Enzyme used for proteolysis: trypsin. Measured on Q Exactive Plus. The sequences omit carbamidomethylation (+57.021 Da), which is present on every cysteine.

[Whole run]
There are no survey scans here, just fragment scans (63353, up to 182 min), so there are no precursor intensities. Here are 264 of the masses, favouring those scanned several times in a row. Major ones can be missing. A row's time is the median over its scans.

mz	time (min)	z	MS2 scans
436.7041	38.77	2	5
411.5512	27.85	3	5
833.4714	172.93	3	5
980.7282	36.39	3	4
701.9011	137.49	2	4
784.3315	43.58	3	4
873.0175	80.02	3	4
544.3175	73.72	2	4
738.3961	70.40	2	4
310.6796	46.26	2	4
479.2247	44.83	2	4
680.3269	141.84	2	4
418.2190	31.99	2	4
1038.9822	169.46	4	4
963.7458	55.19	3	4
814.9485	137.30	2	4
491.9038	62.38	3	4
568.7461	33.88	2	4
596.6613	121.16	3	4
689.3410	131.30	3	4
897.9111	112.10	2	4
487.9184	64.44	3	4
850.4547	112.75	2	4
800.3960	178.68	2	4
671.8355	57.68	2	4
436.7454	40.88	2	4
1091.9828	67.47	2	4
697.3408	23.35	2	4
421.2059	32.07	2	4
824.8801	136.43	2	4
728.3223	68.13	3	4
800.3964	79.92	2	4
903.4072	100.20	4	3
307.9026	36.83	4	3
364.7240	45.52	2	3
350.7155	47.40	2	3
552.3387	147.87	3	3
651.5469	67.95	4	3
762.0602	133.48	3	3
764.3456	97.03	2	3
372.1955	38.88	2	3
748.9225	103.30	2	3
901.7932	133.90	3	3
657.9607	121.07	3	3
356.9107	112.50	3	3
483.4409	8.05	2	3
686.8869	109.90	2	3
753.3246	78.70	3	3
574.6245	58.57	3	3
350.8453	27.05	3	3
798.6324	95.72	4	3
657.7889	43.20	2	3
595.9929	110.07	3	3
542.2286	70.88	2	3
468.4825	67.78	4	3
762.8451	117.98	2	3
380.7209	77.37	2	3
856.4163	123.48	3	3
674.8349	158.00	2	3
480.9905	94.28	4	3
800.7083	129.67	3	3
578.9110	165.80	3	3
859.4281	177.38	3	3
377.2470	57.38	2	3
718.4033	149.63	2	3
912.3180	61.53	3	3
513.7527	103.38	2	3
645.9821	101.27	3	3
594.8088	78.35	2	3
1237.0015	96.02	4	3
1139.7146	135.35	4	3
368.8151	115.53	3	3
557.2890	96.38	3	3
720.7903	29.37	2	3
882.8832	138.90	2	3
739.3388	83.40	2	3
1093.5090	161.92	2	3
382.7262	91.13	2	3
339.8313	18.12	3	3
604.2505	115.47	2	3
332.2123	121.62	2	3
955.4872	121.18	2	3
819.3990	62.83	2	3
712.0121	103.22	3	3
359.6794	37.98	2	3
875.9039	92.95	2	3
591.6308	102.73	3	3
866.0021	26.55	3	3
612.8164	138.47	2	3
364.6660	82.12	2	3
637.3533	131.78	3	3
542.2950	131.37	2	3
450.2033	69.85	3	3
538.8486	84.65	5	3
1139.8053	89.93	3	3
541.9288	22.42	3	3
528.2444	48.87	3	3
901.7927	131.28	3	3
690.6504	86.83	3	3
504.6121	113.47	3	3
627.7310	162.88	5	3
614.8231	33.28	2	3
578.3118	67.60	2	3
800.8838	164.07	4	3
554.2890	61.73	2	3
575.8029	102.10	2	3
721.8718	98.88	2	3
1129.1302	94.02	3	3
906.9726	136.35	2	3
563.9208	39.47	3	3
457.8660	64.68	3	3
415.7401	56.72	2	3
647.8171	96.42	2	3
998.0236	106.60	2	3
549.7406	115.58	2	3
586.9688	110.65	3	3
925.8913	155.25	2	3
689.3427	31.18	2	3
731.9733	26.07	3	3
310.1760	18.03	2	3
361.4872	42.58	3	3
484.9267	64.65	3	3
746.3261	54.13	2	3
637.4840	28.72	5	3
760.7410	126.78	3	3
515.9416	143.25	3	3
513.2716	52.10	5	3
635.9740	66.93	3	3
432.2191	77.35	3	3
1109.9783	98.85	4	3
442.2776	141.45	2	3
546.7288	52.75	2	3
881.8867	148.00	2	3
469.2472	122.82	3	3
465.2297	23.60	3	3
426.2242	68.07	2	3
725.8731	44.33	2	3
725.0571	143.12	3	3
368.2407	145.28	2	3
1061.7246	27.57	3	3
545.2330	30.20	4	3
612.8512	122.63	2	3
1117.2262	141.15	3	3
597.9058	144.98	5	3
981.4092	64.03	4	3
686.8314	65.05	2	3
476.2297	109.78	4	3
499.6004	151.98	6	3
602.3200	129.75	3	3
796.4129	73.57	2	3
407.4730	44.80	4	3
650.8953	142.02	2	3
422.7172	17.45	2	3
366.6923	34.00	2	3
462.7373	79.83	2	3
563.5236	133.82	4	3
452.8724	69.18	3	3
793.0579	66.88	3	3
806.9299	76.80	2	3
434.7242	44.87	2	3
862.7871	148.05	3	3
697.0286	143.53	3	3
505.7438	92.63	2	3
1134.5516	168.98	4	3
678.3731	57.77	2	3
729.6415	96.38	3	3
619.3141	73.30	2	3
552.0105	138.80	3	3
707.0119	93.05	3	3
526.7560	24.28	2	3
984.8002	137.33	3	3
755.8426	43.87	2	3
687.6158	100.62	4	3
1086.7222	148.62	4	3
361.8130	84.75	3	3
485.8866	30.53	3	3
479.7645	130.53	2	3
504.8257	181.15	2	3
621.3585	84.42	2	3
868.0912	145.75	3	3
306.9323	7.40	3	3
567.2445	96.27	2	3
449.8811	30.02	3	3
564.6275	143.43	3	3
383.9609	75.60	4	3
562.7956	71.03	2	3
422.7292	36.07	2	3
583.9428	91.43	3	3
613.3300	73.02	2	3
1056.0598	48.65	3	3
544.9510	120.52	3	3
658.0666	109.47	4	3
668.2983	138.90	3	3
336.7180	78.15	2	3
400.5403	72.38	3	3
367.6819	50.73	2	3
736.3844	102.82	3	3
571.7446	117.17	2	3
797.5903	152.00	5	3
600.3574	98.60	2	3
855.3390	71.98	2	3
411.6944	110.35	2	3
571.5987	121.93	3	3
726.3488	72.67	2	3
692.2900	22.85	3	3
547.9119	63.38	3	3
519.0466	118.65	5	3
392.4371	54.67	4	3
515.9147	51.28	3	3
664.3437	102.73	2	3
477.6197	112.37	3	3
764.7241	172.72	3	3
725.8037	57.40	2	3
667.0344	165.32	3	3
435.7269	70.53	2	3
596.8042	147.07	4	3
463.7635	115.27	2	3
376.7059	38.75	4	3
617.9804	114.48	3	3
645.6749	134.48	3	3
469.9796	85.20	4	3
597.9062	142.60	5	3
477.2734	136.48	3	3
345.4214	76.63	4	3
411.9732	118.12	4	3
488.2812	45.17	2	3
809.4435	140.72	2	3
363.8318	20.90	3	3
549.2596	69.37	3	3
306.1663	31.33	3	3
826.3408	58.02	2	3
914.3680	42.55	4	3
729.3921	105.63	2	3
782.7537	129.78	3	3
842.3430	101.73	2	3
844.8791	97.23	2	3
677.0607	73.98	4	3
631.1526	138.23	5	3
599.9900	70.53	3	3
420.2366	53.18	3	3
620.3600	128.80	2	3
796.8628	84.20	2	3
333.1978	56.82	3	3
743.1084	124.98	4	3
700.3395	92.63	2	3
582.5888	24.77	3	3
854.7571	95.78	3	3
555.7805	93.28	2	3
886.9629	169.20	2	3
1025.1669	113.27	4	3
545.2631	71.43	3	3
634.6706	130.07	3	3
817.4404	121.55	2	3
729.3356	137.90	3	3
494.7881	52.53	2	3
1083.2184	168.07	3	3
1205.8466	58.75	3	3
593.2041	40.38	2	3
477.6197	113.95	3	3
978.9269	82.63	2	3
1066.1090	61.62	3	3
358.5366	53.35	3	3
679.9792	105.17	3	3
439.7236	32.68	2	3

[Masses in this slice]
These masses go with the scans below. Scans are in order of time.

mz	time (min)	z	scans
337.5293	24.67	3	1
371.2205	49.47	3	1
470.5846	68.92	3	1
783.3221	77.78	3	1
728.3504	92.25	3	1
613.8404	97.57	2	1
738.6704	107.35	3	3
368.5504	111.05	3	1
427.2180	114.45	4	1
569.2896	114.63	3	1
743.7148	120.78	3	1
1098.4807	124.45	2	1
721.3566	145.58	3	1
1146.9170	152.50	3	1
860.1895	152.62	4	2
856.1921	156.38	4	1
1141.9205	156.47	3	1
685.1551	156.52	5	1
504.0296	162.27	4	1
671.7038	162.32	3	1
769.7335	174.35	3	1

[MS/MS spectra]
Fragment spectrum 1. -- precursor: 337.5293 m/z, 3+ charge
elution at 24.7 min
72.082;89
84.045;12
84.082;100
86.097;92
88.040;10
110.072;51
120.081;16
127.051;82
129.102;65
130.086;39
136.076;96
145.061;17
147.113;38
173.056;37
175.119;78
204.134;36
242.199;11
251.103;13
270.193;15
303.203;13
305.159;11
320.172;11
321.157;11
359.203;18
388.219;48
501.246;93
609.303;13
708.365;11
Sequence: RLHDSVVGK (very high, 99%)
What each peak is: y1 (147.113); y2 (204.134); y3 (303.203); b2 (270.193); b5++ (305.159); y1-H2O (129.102); y1-NH3 (130.086); a2 (242.199); imm(V) (72.082); imm(K-NH3) (84.082); imm(L/I) (86.097); imm(D) (88.040); imm(H) (110.072)

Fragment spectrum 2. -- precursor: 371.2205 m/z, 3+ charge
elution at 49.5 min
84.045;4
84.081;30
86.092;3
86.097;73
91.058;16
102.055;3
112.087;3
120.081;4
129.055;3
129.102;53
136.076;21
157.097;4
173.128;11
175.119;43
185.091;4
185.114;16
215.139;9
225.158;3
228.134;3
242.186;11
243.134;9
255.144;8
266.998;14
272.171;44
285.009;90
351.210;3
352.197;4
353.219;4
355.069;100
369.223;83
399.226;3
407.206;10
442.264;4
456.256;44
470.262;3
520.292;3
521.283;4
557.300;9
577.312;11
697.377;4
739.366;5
Sequence: LKLEATSPPR (high, 95%)
What each peak is: y1 (175.119); y2 (272.171); y3 (369.223); y3++ (185.114); y4 (456.256); y5 (557.300); b2 (242.186); y2-NH3 (255.144); y3-H2O (351.210); y3-NH3 (352.197); y7-H2O (739.366); b2-NH3 (225.158); internal SP-CO (157.097); internal SP (185.091); internal LE-CO (215.139); internal LE (243.134); internal KLEA (442.264); imm(E-H2O) (84.045); imm(K-NH3) (84.081); imm(L/I) (86.097); imm(E) (102.055); imm(R-NH3) (112.087)

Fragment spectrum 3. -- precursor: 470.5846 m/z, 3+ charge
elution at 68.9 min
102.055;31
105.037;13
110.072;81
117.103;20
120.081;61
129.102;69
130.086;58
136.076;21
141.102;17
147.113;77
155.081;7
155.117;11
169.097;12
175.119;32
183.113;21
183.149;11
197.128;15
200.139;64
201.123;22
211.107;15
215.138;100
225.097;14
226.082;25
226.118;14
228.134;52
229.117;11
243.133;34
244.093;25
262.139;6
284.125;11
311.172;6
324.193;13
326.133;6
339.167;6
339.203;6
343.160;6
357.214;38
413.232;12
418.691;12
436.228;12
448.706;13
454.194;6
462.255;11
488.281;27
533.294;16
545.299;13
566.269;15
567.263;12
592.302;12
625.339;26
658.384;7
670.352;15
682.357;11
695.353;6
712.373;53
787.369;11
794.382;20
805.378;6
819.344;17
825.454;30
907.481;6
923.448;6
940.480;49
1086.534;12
Sequence: LENLDLSHNNLK (very high, 99%)
What each peak is: y1 (147.113); y4 (488.281); y5 (625.339); y6 (712.373); y7 (825.454); y7++ (413.232); y8 (940.480); b2 (243.133); y1-H2O (129.102); y1-NH3 (130.086); y3-NH3 (357.214); y8-NH3 (923.448); b3-H2O (339.167); b10-NH3++ (567.263); a2 (215.138); internal LS-H2O (183.113); internal NL-CO (200.139); internal LS (201.123); internal SH (225.097); internal EN-H2O (226.082); internal NL (228.134); internal LD (229.117); internal EN (244.093); internal NLD (343.160); imm(E) (102.055); imm(H) (110.072)

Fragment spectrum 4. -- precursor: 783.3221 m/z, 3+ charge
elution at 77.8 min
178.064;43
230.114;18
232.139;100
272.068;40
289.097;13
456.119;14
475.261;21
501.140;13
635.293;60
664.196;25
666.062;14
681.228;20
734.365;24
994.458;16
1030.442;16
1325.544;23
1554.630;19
Sequence: CQDNYLTQDSEEMVCKDGR (very high, 99%)
What each peak is: y2 (232.139); y4 (475.261); y5 (635.293); y6 (734.365); y8 (994.458); y11 (1325.544); y13 (1554.630); y17++ (1030.442); b2 (289.097); b5 (681.228); b2-NH3 (272.068); b4-NH3 (501.140); b5-NH3 (664.196); internal TQ (230.114)

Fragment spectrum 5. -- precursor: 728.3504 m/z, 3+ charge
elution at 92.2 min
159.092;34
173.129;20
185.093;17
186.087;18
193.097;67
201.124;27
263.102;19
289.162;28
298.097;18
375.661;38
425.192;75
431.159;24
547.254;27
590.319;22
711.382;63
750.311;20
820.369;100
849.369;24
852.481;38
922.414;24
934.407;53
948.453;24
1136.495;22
Sequence: HCPHAFVVVTTNPVDCMAK (high, 90%)
What each peak is: y7 (820.369); y8 (934.407); y10 (1136.495); b2 (298.097); b6 (750.311); b6++ (375.661); b7 (849.369); b7++ (425.192); b8 (948.453); y2-NH3 (201.124)

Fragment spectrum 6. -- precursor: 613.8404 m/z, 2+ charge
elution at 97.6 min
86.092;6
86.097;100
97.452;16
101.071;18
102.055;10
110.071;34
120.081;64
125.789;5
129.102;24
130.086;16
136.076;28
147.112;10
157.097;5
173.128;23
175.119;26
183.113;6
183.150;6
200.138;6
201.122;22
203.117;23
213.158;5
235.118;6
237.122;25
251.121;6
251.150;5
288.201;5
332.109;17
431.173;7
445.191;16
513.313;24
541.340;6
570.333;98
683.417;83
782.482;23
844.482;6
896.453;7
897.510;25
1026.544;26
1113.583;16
Sequence: LSEDVLGPLQR (very high, 99%)
What each peak is: y1 (175.119); y4 (513.313); y5 (570.333); y6 (683.417); y7 (782.482); y8 (897.510); y9 (1026.544); y10 (1113.583); b2 (201.122); b4 (445.191); b2-H2O (183.113); a2 (173.128); internal VL (213.158); internal SED (332.109); internal SEDV (431.173); imm(L/I) (86.097); imm(Q) (101.071); imm(E) (102.055)

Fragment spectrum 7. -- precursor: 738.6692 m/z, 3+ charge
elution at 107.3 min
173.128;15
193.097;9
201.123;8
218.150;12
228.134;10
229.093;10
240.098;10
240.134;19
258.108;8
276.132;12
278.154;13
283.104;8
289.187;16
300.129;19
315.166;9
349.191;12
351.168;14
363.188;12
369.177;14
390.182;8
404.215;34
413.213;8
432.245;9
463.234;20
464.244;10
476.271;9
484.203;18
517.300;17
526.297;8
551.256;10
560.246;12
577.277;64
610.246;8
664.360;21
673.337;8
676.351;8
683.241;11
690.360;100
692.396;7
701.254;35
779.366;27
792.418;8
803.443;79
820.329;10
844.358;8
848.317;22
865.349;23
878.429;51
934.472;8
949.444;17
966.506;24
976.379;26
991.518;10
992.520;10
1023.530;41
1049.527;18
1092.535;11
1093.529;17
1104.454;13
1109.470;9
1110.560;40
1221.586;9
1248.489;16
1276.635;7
Sequence: QEHTFNSLFCASDAEISEK via the M+1 peak (moderate, 80%)
What each peak is: y3 (363.188); y4 (476.271); y6 (676.351); y9 (949.444); y10 (1109.470); b2 (258.108); b7 (844.358); b2-H2O (240.098)

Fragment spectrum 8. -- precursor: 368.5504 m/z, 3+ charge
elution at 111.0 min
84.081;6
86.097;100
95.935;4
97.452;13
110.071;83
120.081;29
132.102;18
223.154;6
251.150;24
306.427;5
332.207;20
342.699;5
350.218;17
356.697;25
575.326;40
Sequence: HLVPGAHFLL (very high, 99%)
What each peak is: y1 (132.102); b2 (251.150); b3 (350.218); b6 (575.326); b7++ (356.697); b3-H2O (332.207); a2 (223.154); imm(L/I) (86.097); imm(H) (110.071); imm(F) (120.081)

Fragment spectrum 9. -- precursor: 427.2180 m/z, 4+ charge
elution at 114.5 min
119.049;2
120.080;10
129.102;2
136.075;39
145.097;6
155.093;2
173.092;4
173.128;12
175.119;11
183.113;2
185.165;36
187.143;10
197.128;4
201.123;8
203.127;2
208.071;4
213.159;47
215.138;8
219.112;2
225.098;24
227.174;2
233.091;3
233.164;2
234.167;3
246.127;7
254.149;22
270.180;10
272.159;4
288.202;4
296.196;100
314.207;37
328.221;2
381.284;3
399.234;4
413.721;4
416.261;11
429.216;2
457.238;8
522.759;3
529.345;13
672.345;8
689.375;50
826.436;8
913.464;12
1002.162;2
Sequence: ATVLNYMSHCIQIR (very high, 99%)
What each peak is: y1 (175.119); y2 (288.202); y3 (416.261); y4 (529.345); y5 (689.375); y6 (826.436); y6++ (413.721); y7 (913.464); y7++ (457.238); y8++ (522.759); b2 (173.092); b3 (272.159); y3-NH3 (399.234); y5-NH3 (672.345); b3-H2O (254.149); a2 (145.097); internal TVL-H2O (296.196); internal TVL (314.207); imm(Y) (136.075)

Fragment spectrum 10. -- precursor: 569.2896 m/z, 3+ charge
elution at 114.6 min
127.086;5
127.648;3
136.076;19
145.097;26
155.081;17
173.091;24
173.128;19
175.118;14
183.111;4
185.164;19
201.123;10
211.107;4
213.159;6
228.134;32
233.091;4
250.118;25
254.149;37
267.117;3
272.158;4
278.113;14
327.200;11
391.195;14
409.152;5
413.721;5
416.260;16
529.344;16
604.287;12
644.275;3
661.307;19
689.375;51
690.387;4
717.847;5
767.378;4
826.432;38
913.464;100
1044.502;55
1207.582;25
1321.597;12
Same neutral mass as scan 9, at another charge and at about the same time. Shared peaks include scan 9's b3, y1, y3, y4, y5, y6, y6++ and y7.
Sequence: ATVLNYMSHCIQIR (very high, 99%)
What each peak is: y1 (175.118); y3 (416.260); y4 (529.344); y5 (689.375); y6 (826.432); y6++ (413.721); y7 (913.464); y8 (1044.502); y9++ (604.287); y10 (1321.597); y10++ (661.307); y11++ (717.847); y12++ (767.378); b2 (173.091); b3 (272.158); b2-H2O (155.081); b3-H2O (254.149); a2 (145.097); internal TV-CO (173.128); internal TV-H2O (183.111); internal VL-CO (185.164); internal TV (201.123); internal VL (213.159); internal LN (228.134); internal NY-CO (250.118); internal NY (278.113); internal VLN (327.200); internal LNY (391.195); internal NYM (409.152); imm(Y) (136.076)

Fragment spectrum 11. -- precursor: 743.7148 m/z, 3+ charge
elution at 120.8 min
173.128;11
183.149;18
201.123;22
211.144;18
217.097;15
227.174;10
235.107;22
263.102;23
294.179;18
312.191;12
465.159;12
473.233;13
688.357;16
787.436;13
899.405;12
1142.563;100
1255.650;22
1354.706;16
Sequence: FDSDPITVVLPEEVSKDNPK (high, 90%)
What each peak is: y4 (473.233); y6 (688.357); y7 (787.436); y10 (1142.563); y11 (1255.650); y12 (1354.706); b2 (263.102); b4 (465.159); a2 (235.107); internal TV-CO (173.128); internal PI-CO (183.149); internal TV (201.123); internal PI (211.144); internal PIT-H2O (294.179); internal PIT (312.191)

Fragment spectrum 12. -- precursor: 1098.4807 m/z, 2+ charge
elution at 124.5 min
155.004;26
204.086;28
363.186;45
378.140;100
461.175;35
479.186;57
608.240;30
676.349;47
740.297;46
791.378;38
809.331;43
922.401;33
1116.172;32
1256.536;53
Sequence: (-17.03)-QEHTFNSLFCASDAEISEK (high, 90%)
What each peak is: y3 (363.186); y6 (676.349); y7 (791.378); y11 (1256.536); b3 (378.140); b4 (479.186); b6 (740.297); b4-H2O (461.175); b5-H2O (608.240); b8-H2O (922.401)

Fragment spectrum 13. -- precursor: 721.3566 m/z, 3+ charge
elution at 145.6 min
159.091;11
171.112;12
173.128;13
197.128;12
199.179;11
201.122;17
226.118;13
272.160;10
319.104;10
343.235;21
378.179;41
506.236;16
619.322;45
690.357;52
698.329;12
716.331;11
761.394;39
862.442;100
Sequence: GINCSALLQDDITAAIQCAK (high, 90%)
What each peak is: y3 (378.179); y4 (506.236); y5 (619.322); y6 (690.357); y7 (761.394); y8 (862.442); b2 (171.112); b7 (716.331); y2-NH3 (201.122); b7-H2O (698.329); internal SAL (272.160); internal CSA (319.104)

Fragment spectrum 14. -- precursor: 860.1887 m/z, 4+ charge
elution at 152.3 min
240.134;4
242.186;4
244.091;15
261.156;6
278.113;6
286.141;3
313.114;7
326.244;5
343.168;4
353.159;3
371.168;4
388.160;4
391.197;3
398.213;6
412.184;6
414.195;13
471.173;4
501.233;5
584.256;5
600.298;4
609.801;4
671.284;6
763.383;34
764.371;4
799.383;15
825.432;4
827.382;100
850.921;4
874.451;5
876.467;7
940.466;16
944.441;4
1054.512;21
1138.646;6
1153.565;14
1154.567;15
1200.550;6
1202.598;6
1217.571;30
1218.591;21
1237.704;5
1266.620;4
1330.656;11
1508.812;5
Sequence: AVDQSVLLLKPEDELSPSWIYNLPGM(+15.99)QHNK (high, 90%)
What each peak is: y2 (261.156); y3 (398.213); y7 (827.382); y8 (940.466); y9 (1054.512); y10 (1217.571); y11 (1330.656); y14++ (850.921); b3 (286.141); b4 (414.195); b5 (501.233); b6 (600.298); y7-CH4SO (763.383); y8-CH4SO (876.467); y10-NH3 (1200.550); internal LK (242.186); internal DQ (244.091); internal YN (278.113); internal VLL (326.244); internal PSW-H2O (353.159); internal PSW (371.168); internal IYN (391.197); internal PEDE (471.173); internal PEDEL (584.256); internal PEDELS (671.284)

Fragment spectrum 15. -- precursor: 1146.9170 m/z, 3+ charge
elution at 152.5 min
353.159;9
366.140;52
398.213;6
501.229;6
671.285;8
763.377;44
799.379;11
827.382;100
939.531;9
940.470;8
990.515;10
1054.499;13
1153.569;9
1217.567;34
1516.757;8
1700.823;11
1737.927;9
Sequence: AVDQSVLLLKPEDELSPSWIYNLPGM(+15.99)QHNK via the M+1 peak (low, 50%) / AVDQSVLLLKPEDELSPSWIYNLP(+15.99)GMQHNK via the M+1 peak (very low, 35%)
The site of the modification is ambiguous.
What each peak is (first sequence): y3 (398.213); y7 (827.382); y8 (940.470); y9 (1054.499); y10 (1217.567); y12 (1516.757); y14 (1700.823); b5 (501.229); b16 (1737.927); y9-CH4SO (990.515); y10-CH4SO (1153.569); internal PEDELS (671.285)

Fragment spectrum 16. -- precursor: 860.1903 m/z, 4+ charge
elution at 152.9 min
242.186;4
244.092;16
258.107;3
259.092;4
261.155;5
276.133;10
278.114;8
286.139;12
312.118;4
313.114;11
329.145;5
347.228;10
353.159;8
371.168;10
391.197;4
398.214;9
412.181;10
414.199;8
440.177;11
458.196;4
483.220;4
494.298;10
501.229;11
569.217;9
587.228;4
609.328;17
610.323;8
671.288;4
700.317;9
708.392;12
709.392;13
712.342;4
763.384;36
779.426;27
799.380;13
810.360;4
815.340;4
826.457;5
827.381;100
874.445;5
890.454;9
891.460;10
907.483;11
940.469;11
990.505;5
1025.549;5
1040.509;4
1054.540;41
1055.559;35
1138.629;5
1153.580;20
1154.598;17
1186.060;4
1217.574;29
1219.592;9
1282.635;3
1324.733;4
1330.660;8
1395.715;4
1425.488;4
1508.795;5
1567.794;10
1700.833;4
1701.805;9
Same precursor as scan 14. Recurring here: scan 14's b4, b5, y2, y3, y7, y8, y10 and y11.
Sequence: AVDQSVLLLKPEDELSPSWIYNLPGM(+15.99)QHNK (high, 90%)
What each peak is: y2 (261.155); y3 (398.214); y7 (827.381); y8 (940.469); y10 (1217.574); y11 (1330.660); y14 (1700.833); y20++ (1186.060); b3 (286.139); b4 (414.199); b5 (501.229); b8 (826.457); b19++ (1054.540); y7-CH4SO (763.384); y7-NH3 (810.360); y9-CH4SO (990.505); y10-CH4SO (1153.580); y27-H2O++ (1567.794); b5-H2O (483.220); internal PSW-H2O (353.159); internal PSW (371.168); internal IYN (391.197); internal PEDELS (671.288)

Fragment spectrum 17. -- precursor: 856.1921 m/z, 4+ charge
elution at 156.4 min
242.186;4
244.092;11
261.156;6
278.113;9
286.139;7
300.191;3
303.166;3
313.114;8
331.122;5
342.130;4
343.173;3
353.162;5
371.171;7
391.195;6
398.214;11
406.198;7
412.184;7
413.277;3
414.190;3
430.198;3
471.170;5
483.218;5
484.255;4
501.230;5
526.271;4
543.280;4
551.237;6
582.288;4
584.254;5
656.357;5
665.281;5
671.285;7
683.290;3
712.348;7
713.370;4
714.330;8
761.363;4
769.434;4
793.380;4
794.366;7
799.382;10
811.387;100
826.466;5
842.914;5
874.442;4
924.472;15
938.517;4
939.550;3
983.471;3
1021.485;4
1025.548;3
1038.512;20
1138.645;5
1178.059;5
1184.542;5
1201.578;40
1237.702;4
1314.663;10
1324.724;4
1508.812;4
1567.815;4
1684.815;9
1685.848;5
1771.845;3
Against scan 14, the neutral mass is about 15.99 Da lighter. The peaks in common include that scan's b3, b5, y2 and y3. Moved by the same mass: that scan's y7 to 811.387, y8 to 924.472, y9 to 1038.512, y10 to 1201.578, y11 to 1314.663.
Sequence: AVDQSVLLLKPEDELSPSWIYNLPGMQHNK (very high, 99%)
What each peak is: y2 (261.156); y3 (398.214); y4 (526.271); y6 (714.330); y7 (811.387); y7++ (406.198); y8 (924.472); y9 (1038.512); y10 (1201.578); y11 (1314.663); y14 (1684.815); y14++ (842.914); y15 (1771.845); y20++ (1178.059); b3 (286.139); b5 (501.230); b8 (826.466); b9 (939.550); y7-NH3 (794.366); y9-NH3 (1021.485); y10-NH3 (1184.542); b5-H2O (483.218); b6-H2O (582.288); internal LK (242.186); internal DQ (244.092); internal YN (278.113); internal SVL (300.191); internal DQS-H2O (313.114); internal DQS (331.122); internal PED (342.130); internal PSW-H2O (353.162); internal PSW (371.171); internal IYN (391.195); internal SVLL (413.277); internal PEDE (471.170); internal PSWI (484.255); internal PGMQH (551.237); internal PEDEL (584.254); internal PGMQHN (665.281); internal PEDELS (671.285); internal PSWIYN (761.363)

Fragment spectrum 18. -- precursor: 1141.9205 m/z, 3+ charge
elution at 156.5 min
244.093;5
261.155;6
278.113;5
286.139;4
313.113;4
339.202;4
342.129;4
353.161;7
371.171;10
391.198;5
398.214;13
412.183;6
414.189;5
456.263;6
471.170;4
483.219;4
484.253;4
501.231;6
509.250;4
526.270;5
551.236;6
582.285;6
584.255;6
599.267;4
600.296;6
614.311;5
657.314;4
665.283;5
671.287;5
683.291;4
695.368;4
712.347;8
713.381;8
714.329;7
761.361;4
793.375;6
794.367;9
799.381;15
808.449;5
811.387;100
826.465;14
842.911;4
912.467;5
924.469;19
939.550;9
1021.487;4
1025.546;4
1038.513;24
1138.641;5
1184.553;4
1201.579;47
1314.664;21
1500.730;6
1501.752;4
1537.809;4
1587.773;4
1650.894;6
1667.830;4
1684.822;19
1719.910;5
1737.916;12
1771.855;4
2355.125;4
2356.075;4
Sequence: AVDQSVLLLKPEDELSPSWIYNLPGMQHNK via the M+2 peak (very high, 99%)
What each peak is: y2 (261.155); y3 (398.214); y4 (526.270); y5 (657.314); y6 (714.329); y7 (811.387); y8 (924.469); y9 (1038.513); y10 (1201.579); y11 (1314.664); y12 (1500.730); y13 (1587.773); y14 (1684.822); y14++ (842.911); y15 (1771.855); b3 (286.139); b5 (501.231); b6 (600.296); b7 (713.381); b8 (826.465); b9 (939.550); b14 (1537.809); b15 (1650.894); b16 (1737.916); y4-NH3 (509.250); y7-NH3 (794.367); y9-NH3 (1021.487); y10-NH3 (1184.553); b5-H2O (483.219); b6-H2O (582.285); b7-H2O (695.368); b8-H2O (808.449); b16-H2O (1719.910); internal DQ (244.093); internal YN (278.113); internal PED (342.129); internal PSW-H2O (353.161); internal PSW (371.171); internal IYN (391.198); internal PEDE (471.170); internal PSWI (484.253); internal PGMQH (551.236); internal PEDEL (584.255); internal PGMQHN (665.283); internal PEDELS (671.287); internal PSWIYN (761.361)

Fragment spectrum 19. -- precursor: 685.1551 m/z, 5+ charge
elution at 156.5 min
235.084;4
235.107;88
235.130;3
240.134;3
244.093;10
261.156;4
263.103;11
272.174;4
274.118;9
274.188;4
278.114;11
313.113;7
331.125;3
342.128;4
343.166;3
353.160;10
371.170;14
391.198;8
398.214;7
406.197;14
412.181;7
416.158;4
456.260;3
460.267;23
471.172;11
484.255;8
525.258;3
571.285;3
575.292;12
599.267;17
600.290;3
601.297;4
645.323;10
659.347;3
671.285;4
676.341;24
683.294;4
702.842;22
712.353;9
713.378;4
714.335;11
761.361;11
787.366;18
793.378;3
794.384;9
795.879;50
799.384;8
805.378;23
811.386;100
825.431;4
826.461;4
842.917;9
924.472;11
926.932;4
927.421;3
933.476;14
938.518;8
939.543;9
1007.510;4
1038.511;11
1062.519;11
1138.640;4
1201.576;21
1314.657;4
Same neutral mass as scan 17, in a different charge state and at about the same time. Shared peaks include scan 17's y6, y7, y7++, y8, y9, y10, y11 and y14++.
Sequence: AVDQSVLLLKPEDELSPSWIYNLPGMQHNK (very high, 99%)
What each peak is: y2 (261.156); y3 (398.214); y6 (714.335); y7 (811.386); y7++ (406.197); y8 (924.472); y9 (1038.511); y10 (1201.576); y10++ (601.297); y11 (1314.657); y13++ (794.384); y14++ (842.917); b6 (600.290); b7 (713.378); b8 (826.461); b9 (939.543); internal DQS-H2O (313.113); internal DQS (331.125); internal PED (342.128); internal PSW-H2O (353.160); internal PSW (371.170); internal IYN (391.198); internal PEDE (471.172); internal PSWI (484.255); internal PEDELS (671.285); internal PSWIYN (761.361)

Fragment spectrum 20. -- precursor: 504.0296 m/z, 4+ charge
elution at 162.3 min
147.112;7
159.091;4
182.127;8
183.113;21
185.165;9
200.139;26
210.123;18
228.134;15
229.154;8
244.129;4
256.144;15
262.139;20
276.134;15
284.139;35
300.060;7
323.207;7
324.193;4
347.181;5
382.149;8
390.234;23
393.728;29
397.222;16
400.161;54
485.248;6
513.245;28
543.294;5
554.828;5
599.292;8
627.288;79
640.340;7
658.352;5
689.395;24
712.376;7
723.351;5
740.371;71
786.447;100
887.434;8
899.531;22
Sequence: DFHINLFQVLPWLKDK (very high, 99%)
What each peak is: y1 (147.112); y2 (262.139); y3 (390.234); y5 (689.395); y6 (786.447); y6++ (393.728); y7 (899.531); b3 (400.161); b4 (513.245); b5 (627.288); b6 (740.371); b7 (887.434); y2-H2O (244.129); y9-H2O++ (554.828); b3-H2O (382.149); b6-NH3 (723.351); a4 (485.248); a5 (599.292); a6 (712.376); internal IN-CO (200.139); internal IN (228.134); internal PW-CO (256.144); internal FQ (276.134); internal PW (284.139); internal LPW (397.222); internal WLKD (543.294); internal PWLKD (640.340); imm(W) (159.091)

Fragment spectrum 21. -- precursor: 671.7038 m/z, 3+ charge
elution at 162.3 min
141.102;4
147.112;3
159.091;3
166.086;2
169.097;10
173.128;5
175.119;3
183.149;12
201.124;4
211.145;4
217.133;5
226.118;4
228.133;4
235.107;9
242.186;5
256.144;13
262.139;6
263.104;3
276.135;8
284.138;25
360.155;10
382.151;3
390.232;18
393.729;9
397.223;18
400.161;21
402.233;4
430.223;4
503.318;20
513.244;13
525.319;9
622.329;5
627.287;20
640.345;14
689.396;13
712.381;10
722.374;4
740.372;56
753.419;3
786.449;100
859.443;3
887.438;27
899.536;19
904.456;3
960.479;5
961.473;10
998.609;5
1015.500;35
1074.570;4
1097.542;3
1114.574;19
Same neutral mass as scan 20, at another charge and at about the same time. Shared peaks include scan 20's b7, y1, y2, y3, y5, y6, y6++ and y7.
Sequence: DFHINLFQVLPWLKDK (very high, 99%)
What each peak is: y1 (147.112); y2 (262.139); y3 (390.232); y4 (503.318); y5 (689.396); y6 (786.449); y6++ (393.729); y7 (899.536); y8 (998.609); b2 (263.104); b3 (400.161); b4 (513.244); b5 (627.287); b6 (740.372); b7 (887.438); b8 (1015.500); b9 (1114.574); b3-H2O (382.151); b9-NH3 (1097.542); a2 (235.107); a6 (712.381); a7 (859.443); internal LP-CO (183.149); internal LP (211.145); internal IN (228.133); internal LK (242.186); internal PW-CO (256.144); internal FQ (276.135); internal PW (284.138); internal LPW (397.223); internal PWLK (525.319); internal PWLKD (640.345); imm(W) (159.091)

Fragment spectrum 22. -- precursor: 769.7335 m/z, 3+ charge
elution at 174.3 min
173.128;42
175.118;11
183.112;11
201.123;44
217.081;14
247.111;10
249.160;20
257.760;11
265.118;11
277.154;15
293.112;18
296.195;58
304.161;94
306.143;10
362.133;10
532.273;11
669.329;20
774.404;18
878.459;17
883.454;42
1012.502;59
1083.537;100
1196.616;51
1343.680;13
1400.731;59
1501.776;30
Sequence: ISLYESLTGFIAEITHLDER (very high, 99%)
What each peak is: y1 (175.118); y2 (304.161); y4 (532.273); y5 (669.329); y7 (883.454); y8 (1012.502); y9 (1083.537); y10 (1196.616); y11 (1343.680); y12 (1400.731); y13 (1501.776); b2 (201.123); b2-H2O (183.112); b3-H2O (296.195); a2 (173.128); internal ES (217.081); internal LY-CO (249.160); internal YE-CO (265.118); internal LY (277.154); internal YE (293.112); internal TGF (306.143)

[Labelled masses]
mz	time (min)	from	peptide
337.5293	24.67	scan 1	RLHDSVVGK
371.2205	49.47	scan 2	LKLEATSPPR
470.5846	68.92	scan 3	LENLDLSHNNLK
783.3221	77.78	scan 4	CQDNYLTQDSEEMVCKDGR
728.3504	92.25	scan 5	HCPHAFVVVTTNPVDCMAK
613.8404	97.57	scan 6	LSEDVLGPLQR
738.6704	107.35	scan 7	QEHTFNSLFCASDAEISEK via the M+1 peak (uncertain)
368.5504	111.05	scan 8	HLVPGAHFLL
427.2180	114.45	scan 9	ATVLNYMSHCIQIR
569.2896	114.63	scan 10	ATVLNYMSHCIQIR
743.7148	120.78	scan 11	FDSDPITVVLPEEVSKDNPK
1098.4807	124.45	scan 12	(-17.03)-QEHTFNSLFCASDAEISEK
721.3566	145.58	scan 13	GINCSALLQDDITAAIQCAK
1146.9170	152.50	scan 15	AVDQSVLLLKPEDELSPSWIYNLPGM(+15.99)QHNK via the M+1 peak (site uncertain)
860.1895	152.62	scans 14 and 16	AVDQSVLLLKPEDELSPSWIYNLPGM(+15.99)QHNK
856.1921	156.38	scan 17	AVDQSVLLLKPEDELSPSWIYNLPGMQHNK
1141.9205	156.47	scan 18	AVDQSVLLLKPEDELSPSWIYNLPGMQHNK via the M+2 peak
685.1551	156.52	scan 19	AVDQSVLLLKPEDELSPSWIYNLPGMQHNK
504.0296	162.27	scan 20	DFHINLFQVLPWLKDK
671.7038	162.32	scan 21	DFHINLFQVLPWLKDK
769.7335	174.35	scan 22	ISLYESLTGFIAEITHLDER